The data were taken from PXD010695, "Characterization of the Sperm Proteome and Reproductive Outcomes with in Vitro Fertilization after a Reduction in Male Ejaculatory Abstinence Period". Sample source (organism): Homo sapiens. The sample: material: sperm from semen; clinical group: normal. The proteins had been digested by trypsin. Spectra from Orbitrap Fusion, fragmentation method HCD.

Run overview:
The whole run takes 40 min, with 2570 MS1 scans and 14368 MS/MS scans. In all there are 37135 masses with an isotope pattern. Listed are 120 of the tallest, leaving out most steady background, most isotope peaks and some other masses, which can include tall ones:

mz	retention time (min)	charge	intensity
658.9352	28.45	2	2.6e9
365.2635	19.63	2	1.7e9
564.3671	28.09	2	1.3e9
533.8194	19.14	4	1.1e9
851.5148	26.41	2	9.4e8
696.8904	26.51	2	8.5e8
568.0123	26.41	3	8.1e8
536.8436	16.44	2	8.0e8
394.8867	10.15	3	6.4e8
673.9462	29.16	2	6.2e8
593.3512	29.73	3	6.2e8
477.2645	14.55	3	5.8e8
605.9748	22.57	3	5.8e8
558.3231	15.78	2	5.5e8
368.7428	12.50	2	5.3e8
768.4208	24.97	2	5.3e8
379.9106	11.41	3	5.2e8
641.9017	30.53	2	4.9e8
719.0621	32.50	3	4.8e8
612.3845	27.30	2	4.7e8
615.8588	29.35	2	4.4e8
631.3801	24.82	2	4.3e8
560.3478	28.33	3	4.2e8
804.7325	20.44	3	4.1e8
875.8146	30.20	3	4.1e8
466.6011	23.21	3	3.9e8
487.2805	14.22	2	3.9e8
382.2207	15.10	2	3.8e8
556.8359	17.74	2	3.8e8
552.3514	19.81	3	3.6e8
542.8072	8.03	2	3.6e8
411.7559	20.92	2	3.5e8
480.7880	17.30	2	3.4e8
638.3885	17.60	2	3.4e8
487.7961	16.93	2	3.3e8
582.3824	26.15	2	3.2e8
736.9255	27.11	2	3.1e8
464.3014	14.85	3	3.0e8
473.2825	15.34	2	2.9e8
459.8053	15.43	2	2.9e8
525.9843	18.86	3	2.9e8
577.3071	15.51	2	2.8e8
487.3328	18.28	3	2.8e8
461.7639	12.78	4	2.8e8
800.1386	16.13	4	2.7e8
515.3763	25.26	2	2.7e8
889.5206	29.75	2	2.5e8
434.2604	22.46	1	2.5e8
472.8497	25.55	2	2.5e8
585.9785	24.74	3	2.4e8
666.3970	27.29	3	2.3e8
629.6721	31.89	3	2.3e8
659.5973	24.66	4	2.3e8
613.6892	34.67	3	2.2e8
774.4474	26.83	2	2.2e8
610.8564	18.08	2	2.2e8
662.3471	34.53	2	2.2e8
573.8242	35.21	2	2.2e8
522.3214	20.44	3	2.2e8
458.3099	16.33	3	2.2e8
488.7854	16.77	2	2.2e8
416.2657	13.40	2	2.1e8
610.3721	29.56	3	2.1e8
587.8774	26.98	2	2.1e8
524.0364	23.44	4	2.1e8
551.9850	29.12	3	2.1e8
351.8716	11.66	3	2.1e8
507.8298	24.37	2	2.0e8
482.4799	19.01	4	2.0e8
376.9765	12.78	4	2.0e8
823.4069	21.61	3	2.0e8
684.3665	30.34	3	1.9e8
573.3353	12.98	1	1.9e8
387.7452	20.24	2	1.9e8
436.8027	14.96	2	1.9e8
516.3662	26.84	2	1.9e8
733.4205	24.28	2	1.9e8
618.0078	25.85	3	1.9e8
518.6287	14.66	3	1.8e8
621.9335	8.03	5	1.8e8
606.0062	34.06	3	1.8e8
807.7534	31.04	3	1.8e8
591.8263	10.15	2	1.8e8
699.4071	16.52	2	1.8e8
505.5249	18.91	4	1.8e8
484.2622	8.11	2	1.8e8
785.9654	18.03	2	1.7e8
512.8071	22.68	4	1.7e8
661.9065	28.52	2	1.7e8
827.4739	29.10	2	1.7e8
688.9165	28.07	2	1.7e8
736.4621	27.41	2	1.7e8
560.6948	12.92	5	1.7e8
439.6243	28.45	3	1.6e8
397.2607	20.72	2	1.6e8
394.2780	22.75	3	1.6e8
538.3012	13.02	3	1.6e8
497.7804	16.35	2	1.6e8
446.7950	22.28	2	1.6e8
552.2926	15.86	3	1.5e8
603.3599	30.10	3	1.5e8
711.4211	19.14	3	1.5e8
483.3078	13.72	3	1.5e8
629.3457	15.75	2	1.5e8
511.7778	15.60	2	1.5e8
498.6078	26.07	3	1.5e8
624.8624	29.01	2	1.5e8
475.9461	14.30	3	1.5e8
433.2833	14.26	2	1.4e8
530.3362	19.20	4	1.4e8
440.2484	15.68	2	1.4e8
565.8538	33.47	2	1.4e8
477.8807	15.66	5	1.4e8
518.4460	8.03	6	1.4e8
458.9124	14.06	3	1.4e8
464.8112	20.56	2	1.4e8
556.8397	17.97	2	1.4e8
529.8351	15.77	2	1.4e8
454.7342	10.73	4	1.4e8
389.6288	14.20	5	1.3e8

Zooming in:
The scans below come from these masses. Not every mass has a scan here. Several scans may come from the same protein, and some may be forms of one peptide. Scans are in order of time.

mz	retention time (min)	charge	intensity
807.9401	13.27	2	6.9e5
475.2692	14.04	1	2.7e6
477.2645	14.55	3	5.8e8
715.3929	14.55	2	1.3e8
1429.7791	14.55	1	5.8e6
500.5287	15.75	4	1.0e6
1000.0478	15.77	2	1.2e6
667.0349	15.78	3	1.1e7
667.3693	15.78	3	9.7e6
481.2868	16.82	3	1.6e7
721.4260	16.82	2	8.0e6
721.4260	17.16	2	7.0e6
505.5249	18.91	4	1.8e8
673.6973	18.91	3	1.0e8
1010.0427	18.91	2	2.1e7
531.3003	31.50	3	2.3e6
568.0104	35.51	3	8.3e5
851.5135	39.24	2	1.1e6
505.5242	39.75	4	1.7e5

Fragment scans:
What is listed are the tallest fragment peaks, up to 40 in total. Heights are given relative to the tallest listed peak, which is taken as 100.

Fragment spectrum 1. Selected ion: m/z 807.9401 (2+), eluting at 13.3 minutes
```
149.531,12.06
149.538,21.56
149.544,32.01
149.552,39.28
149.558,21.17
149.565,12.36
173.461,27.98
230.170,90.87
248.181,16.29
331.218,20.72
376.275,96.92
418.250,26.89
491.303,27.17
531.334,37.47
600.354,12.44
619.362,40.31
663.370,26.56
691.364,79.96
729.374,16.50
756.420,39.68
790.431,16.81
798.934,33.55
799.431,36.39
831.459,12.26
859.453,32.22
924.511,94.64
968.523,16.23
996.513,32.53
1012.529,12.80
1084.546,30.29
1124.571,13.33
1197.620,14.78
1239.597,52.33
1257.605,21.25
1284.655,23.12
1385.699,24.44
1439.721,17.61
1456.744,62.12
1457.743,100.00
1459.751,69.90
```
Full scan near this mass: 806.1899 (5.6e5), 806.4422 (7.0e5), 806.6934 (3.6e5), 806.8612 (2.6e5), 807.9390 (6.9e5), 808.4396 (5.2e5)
Best candidate: [TMT6plex]-TSLC[Carbamidomethyl]PAHQDK[TMT6plex] (confident, 99%)
From: Semenogelin-1 (SEMG1, P04279)
Peak assignments:
376.28 y1
491.30 y2
619.36 y3
756.42 y4
924.51 y6
1084.55 y7
1197.62 y8
1284.66 y9
331.22 b1
418.25 b2
531.33 b3
691.36 b4
859.45 b6
996.51 b7
1124.57 b8
1239.60 b9
663.37 a4
831.46 a6
968.52 a7
798.93 precursor-H2O++
799.43 precursor-NH3++
230.17 cleaved tag

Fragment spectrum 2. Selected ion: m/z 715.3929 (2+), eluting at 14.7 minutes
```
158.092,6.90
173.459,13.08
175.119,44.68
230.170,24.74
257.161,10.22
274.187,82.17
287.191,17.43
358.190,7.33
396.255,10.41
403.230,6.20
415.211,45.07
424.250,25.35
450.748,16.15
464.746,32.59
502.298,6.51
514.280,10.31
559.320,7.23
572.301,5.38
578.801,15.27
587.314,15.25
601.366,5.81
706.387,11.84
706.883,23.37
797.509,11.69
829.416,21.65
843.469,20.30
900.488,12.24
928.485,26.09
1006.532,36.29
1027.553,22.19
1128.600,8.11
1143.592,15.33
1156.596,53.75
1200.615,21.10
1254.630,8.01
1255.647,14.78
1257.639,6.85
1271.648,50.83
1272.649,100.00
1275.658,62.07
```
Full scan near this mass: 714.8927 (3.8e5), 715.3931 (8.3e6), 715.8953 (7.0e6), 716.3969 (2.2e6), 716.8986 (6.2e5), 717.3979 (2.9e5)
Best candidate: [TMT6plex]-GHYQNVVEVR (confident, 99%)
From: Semenogelin-1 (SEMG1, P04279)
Peak assignments:
175.12 y1
274.19 y2
403.23 y3
502.30 y4
601.37 y5
843.47 y7
1006.53 y8
1143.59 y9
572.30 y9++
287.19 b1
424.25 b2
587.31 b3
829.42 b5
415.21 b5++
928.49 b6
464.75 b6++
1027.55 b7
514.28 b7++
1156.60 b8
578.80 b8++
158.09 y1-NH3
257.16 y2-NH3
396.26 a2
559.32 a3
900.49 a6
1128.60 a8
706.39 precursor-H2O++
706.88 precursor-NH3++
230.17 cleaved tag

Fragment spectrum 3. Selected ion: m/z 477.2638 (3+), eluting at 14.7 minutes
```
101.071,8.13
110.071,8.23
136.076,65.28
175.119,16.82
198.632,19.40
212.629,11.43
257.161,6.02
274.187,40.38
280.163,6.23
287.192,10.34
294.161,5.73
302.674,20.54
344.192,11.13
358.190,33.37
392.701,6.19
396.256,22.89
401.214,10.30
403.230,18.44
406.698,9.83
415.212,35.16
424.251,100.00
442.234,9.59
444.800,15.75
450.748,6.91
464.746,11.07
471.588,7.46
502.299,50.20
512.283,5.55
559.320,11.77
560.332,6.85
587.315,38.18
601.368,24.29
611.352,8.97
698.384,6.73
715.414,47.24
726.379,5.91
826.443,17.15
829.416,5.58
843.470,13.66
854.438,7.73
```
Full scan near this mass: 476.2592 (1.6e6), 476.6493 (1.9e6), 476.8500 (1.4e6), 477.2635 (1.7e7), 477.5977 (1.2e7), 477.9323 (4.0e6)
Same neutral mass as scan 2, in a different charge state and at about the same time. Recurring here: scan 2's b5++, b6++, y1, y2, y3, y4, y5 and y7.
Best candidate: [TMT6plex]-GHYQNVVEVR (confident, 99%)
From: Semenogelin-1 (SEMG1, P04279)
Peak assignments:
175.12 y1
274.19 y2
403.23 y3
502.30 y4
601.37 y5
715.41 y6
843.47 y7
287.19 b1
424.25 b2
212.63 b2++
587.32 b3
294.16 b3++
358.19 b4++
829.42 b5
415.21 b5++
464.75 b6++
257.16 y2-NH3
698.38 y6-NH3
826.44 y7-NH3
406.70 b5-NH3++
396.26 a2
559.32 a3
471.59 precursor-NH3+++
101.07 imm(Q)
110.07 imm(H)
136.08 imm(Y)

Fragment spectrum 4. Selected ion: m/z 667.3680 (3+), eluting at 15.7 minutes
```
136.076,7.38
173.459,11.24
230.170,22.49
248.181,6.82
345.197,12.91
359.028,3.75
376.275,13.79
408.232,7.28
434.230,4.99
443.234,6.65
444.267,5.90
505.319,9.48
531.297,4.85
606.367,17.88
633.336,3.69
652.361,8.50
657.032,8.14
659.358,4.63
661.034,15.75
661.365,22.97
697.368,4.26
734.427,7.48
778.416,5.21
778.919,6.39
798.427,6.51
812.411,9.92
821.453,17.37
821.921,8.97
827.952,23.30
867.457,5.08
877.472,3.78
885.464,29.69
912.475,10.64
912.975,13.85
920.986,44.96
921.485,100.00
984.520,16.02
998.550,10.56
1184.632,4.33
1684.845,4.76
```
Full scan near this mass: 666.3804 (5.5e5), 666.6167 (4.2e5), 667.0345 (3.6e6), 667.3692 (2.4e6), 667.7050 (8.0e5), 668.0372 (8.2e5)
Best candidate: [TMT6plex]-DVSQRSIYSQTEK[TMT6plex] selected as M+1 (confident, 99%)
From: Semenogelin-1 (SEMG1, P04279)
Peak assignments:
376.28 y1
505.32 y2
606.37 y3
734.43 y4
821.45 y5
984.52 y6
1184.63 y8
778.42 y11++
827.95 y12++
345.20 b1
444.27 b2
531.30 b3
659.36 b4
408.23 b5++
633.34 b9++
697.37 b10++
812.41 b12++
798.43 b5-NH3
885.46 b6-NH3
443.23 b6-NH3++
998.55 b7-NH3
661.03 precursor-H2O+++
136.08 imm(Y)
230.17 cleaved tag
661.37 precursor-H2O+++ isotope
778.92 y11++ isotope

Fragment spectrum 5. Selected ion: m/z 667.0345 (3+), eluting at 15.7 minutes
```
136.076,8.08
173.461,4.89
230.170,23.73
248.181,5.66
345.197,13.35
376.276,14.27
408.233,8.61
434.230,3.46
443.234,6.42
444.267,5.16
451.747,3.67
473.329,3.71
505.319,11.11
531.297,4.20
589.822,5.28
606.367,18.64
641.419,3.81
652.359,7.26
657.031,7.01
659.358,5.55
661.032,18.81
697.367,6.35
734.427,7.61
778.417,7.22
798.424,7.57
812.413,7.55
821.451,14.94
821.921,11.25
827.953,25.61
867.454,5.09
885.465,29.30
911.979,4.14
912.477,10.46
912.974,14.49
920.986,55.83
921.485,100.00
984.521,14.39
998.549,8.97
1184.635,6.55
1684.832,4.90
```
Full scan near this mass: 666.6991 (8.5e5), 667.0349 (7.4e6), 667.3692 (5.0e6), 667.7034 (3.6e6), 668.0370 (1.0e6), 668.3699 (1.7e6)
Best candidate: [TMT6plex]-DVSQRSIYSQTEK[TMT6plex] (confident, 99%)
From: Semenogelin-1 (SEMG1, P04279)
Peak assignments:
376.28 y1
505.32 y2
606.37 y3
734.43 y4
821.45 y5
984.52 y6
1184.64 y8
778.42 y11++
827.95 y12++
345.20 b1
444.27 b2
531.30 b3
659.36 b4
408.23 b5++
451.75 b6++
589.82 b8++
697.37 b10++
812.41 b12++
798.42 b5-NH3
885.47 b6-NH3
443.23 b6-NH3++
998.55 b7-NH3
661.03 precursor-H2O+++
136.08 imm(Y)
230.17 cleaved tag

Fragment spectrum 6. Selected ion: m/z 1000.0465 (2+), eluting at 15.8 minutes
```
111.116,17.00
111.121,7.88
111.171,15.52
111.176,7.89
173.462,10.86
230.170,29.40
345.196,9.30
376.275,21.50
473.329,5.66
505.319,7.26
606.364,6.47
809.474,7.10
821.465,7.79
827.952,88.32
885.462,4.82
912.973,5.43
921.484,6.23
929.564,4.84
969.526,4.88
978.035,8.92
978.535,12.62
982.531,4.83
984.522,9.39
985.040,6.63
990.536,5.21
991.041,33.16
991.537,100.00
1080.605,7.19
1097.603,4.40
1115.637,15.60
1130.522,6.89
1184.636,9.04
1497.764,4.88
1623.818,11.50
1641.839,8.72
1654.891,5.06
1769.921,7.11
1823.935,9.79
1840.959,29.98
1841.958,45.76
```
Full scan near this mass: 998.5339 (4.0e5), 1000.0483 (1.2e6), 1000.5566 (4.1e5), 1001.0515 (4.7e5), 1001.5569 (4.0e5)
The same neutral mass as scan 5, at another charge and at about the same time. Shared peaks include scan 5's b1, y1, y2, y3, y6, y8 and y12++.
Best candidate: [TMT6plex]-DVSQRSIYSQTEK[TMT6plex] (confident, 99%)
From: Semenogelin-1 (SEMG1, P04279)
Peak assignments:
376.28 y1
505.32 y2
606.36 y3
984.52 y6
1097.60 y7
1184.64 y8
1654.89 y12
827.95 y12++
345.20 b1
1623.82 b12
885.46 b6-NH3
991.04 precursor-H2O++
991.54 precursor-NH3++
230.17 cleaved tag

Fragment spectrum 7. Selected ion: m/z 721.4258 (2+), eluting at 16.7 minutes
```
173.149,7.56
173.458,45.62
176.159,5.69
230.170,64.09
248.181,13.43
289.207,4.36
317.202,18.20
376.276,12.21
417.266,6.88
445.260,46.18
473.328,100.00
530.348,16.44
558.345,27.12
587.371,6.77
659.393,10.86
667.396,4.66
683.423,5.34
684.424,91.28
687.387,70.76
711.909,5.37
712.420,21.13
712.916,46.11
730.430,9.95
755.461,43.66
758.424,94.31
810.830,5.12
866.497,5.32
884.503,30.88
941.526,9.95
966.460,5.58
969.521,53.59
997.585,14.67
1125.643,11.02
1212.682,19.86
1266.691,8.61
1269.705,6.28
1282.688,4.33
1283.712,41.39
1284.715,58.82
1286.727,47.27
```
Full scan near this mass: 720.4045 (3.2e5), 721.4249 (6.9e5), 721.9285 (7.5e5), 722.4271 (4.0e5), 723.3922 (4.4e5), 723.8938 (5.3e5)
Best candidate: [TMT6plex]-SQIQ[Deamidated]APNPK[TMT6plex] (confident, 99%)
From: Semenogelin-1 (SEMG1, P04279)
Peak assignments:
376.28 y1
473.33 y2
587.37 y3
684.42 y4
755.46 y5
884.50 y6
997.59 y7
1125.64 y8
317.20 b1
445.26 b2
558.35 b3
687.39 b4
758.42 b5
969.52 b7
667.40 y4-NH3
289.21 a1
417.27 a2
530.35 a3
659.39 a4
730.43 a5
941.53 a7
712.42 precursor-H2O++
712.92 precursor-NH3++
230.17 cleaved tag

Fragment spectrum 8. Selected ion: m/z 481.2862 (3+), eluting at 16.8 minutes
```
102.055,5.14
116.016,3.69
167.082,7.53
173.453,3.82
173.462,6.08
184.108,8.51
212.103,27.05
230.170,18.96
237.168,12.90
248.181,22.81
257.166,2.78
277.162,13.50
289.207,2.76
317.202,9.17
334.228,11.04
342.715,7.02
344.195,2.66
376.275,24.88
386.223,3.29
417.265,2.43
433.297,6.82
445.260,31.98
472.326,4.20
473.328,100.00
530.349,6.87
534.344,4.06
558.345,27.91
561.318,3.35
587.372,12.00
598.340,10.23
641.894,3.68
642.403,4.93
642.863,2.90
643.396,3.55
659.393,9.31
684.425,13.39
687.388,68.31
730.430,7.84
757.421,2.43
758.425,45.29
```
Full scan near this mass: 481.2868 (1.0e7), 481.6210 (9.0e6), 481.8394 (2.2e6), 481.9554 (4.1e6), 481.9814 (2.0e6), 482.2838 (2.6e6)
Same neutral mass as scan 7, in a different charge state and at about the same time. Recurring here: that scan's b2, b3, b4, b5, y1, y2, y3 and y4.
Best candidate: [TMT6plex]-SQIQ[Deamidated]APNPK[TMT6plex] (confident, 99%)
From: Semenogelin-1 (SEMG1, P04279)
Peak assignments:
376.28 y1
473.33 y2
237.17 y2++
587.37 y3
684.43 y4
342.72 y4++
317.20 b1
445.26 b2
558.35 b3
687.39 b4
758.43 b5
289.21 a1
417.27 a2
530.35 a3
659.39 a4
730.43 a5
184.11 PN-CO internal
212.10 PN internal
230.17 cleaved tag

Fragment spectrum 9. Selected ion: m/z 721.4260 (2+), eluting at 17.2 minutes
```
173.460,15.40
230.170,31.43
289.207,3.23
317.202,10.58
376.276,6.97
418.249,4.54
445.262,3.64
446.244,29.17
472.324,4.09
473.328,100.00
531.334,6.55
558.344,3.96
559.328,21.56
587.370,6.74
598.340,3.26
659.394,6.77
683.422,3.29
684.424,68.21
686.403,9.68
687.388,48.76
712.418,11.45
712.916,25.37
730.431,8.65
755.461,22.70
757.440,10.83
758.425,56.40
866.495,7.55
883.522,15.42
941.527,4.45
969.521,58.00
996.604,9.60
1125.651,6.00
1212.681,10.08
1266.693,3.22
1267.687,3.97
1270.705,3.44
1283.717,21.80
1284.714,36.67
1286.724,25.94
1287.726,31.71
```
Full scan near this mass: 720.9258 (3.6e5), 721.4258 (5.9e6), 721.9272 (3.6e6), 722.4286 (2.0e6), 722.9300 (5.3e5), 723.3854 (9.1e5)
The same precursor as scan 7. A modification may sit on another residue here, which would move the fragments between the two sites. Recurring here: scan 7's b5, b7, y1, y2, y3, y4, y5 and y8.
Best candidate: [TMT6plex]-SQ[Deamidated]IQAPNPK[TMT6plex] (confident, 99%)
From: Semenogelin-1 (SEMG1, P04279)
Peak assignments:
376.28 y1
473.33 y2
587.37 y3
684.42 y4
755.46 y5
883.52 y6
996.60 y7
1125.65 y8
317.20 b1
446.24 b2
559.33 b3
687.39 b4
758.43 b5
969.52 b7
866.50 y6-NH3
289.21 a1
418.25 a2
531.33 a3
659.39 a4
730.43 a5
941.53 a7
712.42 precursor-H2O++
712.92 precursor-NH3++
230.17 cleaved tag

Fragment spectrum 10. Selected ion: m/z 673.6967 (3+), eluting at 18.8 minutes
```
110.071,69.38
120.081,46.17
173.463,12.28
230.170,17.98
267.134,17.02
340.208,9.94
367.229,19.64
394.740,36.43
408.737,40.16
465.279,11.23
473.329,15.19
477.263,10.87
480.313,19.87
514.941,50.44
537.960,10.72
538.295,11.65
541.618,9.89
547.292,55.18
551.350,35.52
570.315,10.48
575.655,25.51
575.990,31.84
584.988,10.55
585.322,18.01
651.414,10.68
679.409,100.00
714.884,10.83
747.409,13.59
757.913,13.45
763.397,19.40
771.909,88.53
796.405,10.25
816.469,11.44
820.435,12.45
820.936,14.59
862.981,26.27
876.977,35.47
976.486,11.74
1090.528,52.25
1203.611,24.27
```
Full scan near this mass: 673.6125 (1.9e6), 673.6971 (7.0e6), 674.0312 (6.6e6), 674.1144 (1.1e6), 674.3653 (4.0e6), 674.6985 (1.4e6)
Best candidate: [TMT6plex]-HLAQHLNNDRNPLFT (confident, 99%)
From: Semenogelin-1 (SEMG1, P04279)
Peak assignments:
267.13 y2
747.41 y6
976.49 y8
1090.53 y9
1203.61 y10
367.23 b1
480.31 b2
551.35 b3
679.41 b4
340.21 b4++
816.47 b5
408.74 b5++
465.28 b6++
714.88 b10++
771.91 b11++
820.44 b12++
876.98 b13++
570.32 b8-H2O++
763.40 b11-NH3++
651.41 a4
110.07 imm(H)
120.08 imm(F)
230.17 cleaved tag
820.94 b12++ isotope

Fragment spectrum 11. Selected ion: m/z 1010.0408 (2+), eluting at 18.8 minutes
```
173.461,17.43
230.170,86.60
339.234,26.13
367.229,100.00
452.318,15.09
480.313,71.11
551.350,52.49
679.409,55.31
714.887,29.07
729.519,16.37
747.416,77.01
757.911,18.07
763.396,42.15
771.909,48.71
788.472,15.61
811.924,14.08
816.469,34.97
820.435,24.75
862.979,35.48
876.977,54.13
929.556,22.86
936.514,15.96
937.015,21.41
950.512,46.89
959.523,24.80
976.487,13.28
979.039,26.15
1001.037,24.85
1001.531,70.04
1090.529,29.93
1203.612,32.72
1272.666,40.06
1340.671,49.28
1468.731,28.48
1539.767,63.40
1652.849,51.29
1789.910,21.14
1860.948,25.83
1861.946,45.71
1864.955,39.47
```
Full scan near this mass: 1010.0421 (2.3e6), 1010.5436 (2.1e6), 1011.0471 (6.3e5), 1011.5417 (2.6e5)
The same neutral mass as scan 10, at another charge and at about the same time. Shared peaks include that scan's b10++, b11++, b12++, b13++, y6, y8, y9 and y10.
Best candidate: [TMT6plex]-HLAQHLNNDRNPLFT (confident, 99%)
From: Semenogelin-1 (SEMG1, P04279)
Peak assignments:
747.42 y6
976.49 y8
1090.53 y9
1203.61 y10
1340.67 y11
1468.73 y12
1539.77 y13
1652.85 y14
367.23 b1
480.31 b2
551.35 b3
679.41 b4
816.47 b5
929.56 b6
1272.67 b9
714.89 b10++
771.91 b11++
820.44 b12++
876.98 b13++
950.51 b14++
763.40 b11-NH3++
811.92 b12-NH3++
339.23 a1
452.32 a2
788.47 a5
1001.04 precursor-H2O++
1001.53 precursor-NH3++
230.17 cleaved tag

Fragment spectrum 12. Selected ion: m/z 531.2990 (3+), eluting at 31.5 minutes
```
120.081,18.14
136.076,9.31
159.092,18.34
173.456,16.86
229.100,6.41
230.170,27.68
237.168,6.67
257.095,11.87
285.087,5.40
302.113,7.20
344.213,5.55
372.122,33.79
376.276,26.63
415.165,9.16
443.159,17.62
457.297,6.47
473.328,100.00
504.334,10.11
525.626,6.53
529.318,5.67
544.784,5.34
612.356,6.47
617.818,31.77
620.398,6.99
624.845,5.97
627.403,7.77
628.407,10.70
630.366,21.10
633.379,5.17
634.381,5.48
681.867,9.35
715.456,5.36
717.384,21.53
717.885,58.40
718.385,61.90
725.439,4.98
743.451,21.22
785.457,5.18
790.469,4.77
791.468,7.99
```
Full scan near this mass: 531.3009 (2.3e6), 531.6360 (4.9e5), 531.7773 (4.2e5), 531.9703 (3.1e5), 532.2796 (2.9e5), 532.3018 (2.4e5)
Best candidate: [TMT6plex]-NIIGYFEQK[TMT6plex] plus a sodium ion in place of a proton (+21.982 Da), site not determined (likely, 75%)
From: Endoplasmic reticulum resident protein 44 (ERP44, Q9BS26), if the peptide is right
Peak assignments:
376.28 y1
504.33 y2
624.85 y8++
344.21 b1
457.30 b2
627.40 b4
790.47 b5
525.63 precursor-NH3+++
120.08 imm(F)
136.08 imm(Y)
230.17 cleaved tag

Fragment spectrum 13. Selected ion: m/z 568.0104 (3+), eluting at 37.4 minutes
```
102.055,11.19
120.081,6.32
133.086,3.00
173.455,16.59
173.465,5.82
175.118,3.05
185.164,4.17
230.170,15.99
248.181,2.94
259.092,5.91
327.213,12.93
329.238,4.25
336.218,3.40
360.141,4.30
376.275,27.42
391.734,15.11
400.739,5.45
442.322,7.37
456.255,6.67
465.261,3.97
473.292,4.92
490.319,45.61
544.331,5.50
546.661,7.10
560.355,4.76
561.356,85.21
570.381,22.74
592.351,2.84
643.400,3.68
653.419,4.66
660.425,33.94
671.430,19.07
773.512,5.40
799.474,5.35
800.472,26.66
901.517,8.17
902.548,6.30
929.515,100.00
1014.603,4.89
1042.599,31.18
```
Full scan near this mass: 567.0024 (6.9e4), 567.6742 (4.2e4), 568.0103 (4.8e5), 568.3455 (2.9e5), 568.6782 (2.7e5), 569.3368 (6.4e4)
Best candidate: [TMT6plex]-VLQTEELVANK[TMT6plex] (confident, 99%)
From: Semenogelin-1 (SEMG1, P04279)
Peak assignments:
376.28 y1
490.32 y2
561.36 y3
660.43 y4
773.51 y5
902.55 y6
329.24 b1
442.32 b2
570.38 b3
671.43 b4
800.47 b5
929.52 b6
1042.60 b7
473.29 y2-NH3
544.33 y3-NH3
643.40 y4-NH3
653.42 b4-H2O
901.52 a6
1014.60 a7
259.09 EE internal
360.14 TEE internal
102.06 imm(E)
230.17 cleaved tag

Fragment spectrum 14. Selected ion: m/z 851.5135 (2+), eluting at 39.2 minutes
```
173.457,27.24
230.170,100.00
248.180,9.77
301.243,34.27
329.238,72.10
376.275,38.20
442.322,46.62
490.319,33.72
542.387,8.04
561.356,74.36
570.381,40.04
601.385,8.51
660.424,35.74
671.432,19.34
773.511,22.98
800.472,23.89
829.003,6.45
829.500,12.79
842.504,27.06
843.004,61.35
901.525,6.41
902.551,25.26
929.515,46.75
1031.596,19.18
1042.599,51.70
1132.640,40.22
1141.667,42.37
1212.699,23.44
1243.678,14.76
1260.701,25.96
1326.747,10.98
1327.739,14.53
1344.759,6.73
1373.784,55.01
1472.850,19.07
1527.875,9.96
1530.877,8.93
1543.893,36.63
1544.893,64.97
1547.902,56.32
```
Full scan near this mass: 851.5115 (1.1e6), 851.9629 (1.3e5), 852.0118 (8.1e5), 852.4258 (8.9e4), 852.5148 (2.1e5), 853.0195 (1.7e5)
The same neutral mass as scan 13, at another charge, but 2 min later. The peaks in common include scan 13's b6, b7, y1, y2, y3, y4, y5 and y6.
Best candidate: [TMT6plex]-VLQTEELVANK[TMT6plex] (confident, 99%)
From: Semenogelin-1 (SEMG1, P04279)
Peak assignments:
376.28 y1
490.32 y2
561.36 y3
660.42 y4
773.51 y5
902.55 y6
1031.60 y7
1132.64 y8
1260.70 y9
1373.78 y10
329.24 b1
442.32 b2
570.38 b3
671.43 b4
800.47 b5
929.52 b6
1042.60 b7
1141.67 b8
1212.70 b9
1326.75 b10
1243.68 y9-NH3
301.24 a1
542.39 a3
901.53 a6
842.50 precursor-H2O++
843.00 precursor-NH3++
230.17 cleaved tag
1327.74 b10 isotope

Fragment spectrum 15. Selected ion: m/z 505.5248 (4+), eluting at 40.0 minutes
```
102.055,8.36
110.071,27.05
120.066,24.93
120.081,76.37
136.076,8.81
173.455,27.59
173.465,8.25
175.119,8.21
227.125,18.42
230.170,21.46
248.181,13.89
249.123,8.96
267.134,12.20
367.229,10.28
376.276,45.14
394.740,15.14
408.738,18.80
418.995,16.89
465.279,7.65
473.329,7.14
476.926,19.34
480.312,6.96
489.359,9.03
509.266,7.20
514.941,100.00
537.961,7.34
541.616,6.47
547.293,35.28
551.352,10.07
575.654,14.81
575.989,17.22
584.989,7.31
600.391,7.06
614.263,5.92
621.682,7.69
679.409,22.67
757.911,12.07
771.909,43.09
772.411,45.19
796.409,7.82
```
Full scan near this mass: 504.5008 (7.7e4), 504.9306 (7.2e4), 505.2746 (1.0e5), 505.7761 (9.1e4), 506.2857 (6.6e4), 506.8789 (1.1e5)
Same neutral mass as scan 10, at another charge, but 21 min later. Shared peaks include scan 10's b1, b2, b3, b4, b5++, b6++, b11++ and y2.
Best candidate: [TMT6plex]-HLAQHLNNDRNPLFT (confident, 99%)
From: Semenogelin-1 (SEMG1, P04279)
Peak assignments:
120.07 y1
267.13 y2
367.23 b1
480.31 b2
551.35 b3
679.41 b4
408.74 b5++
465.28 b6++
476.93 b10+++
771.91 b11++
514.94 b11+++
547.29 b12+++
584.99 b13+++
102.06 y1-H2O
249.12 y2-H2O
110.07 imm(H)
120.08 imm(F)
230.17 cleaved tag
772.41 b11++ isotope

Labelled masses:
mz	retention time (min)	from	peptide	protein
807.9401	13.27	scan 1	[TMT6plex]-TSLC[Carbamidomethyl]PAHQDK[TMT6plex]	SEMG1
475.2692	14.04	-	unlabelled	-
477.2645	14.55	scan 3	[TMT6plex]-GHYQNVVEVR	SEMG1
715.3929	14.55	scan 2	[TMT6plex]-GHYQNVVEVR	SEMG1
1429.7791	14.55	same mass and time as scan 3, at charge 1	[TMT6plex]-GHYQNVVEVR	SEMG1
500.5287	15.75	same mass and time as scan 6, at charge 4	[TMT6plex]-DVSQRSIYSQTEK[TMT6plex]	SEMG1
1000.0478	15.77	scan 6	[TMT6plex]-DVSQRSIYSQTEK[TMT6plex]	SEMG1
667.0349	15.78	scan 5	[TMT6plex]-DVSQRSIYSQTEK[TMT6plex]	SEMG1
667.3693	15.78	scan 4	[TMT6plex]-DVSQRSIYSQTEK[TMT6plex] selected as M+1	SEMG1
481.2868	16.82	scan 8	[TMT6plex]-SQIQ[Deamidated]APNPK[TMT6plex]	SEMG1
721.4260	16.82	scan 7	[TMT6plex]-SQIQ[Deamidated]APNPK[TMT6plex]	SEMG1
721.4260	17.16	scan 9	[TMT6plex]-SQ[Deamidated]IQAPNPK[TMT6plex]	SEMG1
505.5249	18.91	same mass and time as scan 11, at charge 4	[TMT6plex]-HLAQHLNNDRNPLFT	SEMG1
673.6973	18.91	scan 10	[TMT6plex]-HLAQHLNNDRNPLFT	SEMG1
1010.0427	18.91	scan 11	[TMT6plex]-HLAQHLNNDRNPLFT	SEMG1
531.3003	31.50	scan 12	[TMT6plex]-NIIGYFEQK[TMT6plex] plus a sodium ion in place of a proton (+21.982 Da), site not determined (uncertain)	ERP44, if the peptide is right
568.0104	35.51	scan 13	[TMT6plex]-VLQTEELVANK[TMT6plex]	SEMG1
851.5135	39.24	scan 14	[TMT6plex]-VLQTEELVANK[TMT6plex]	SEMG1
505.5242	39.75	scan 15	[TMT6plex]-HLAQHLNNDRNPLFT	SEMG1

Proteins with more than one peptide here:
- Scans 1, 2, 3, 4, 5, 6, 7, 8, 9, 10, 11, 13, 14 and 15: 6 peptides of Semenogelin-1 (SEMG1, P04279). These scans cover residues 195-205, 218-227, 236-245, 368-380, 386-394 and 448-462 of its 462 residues.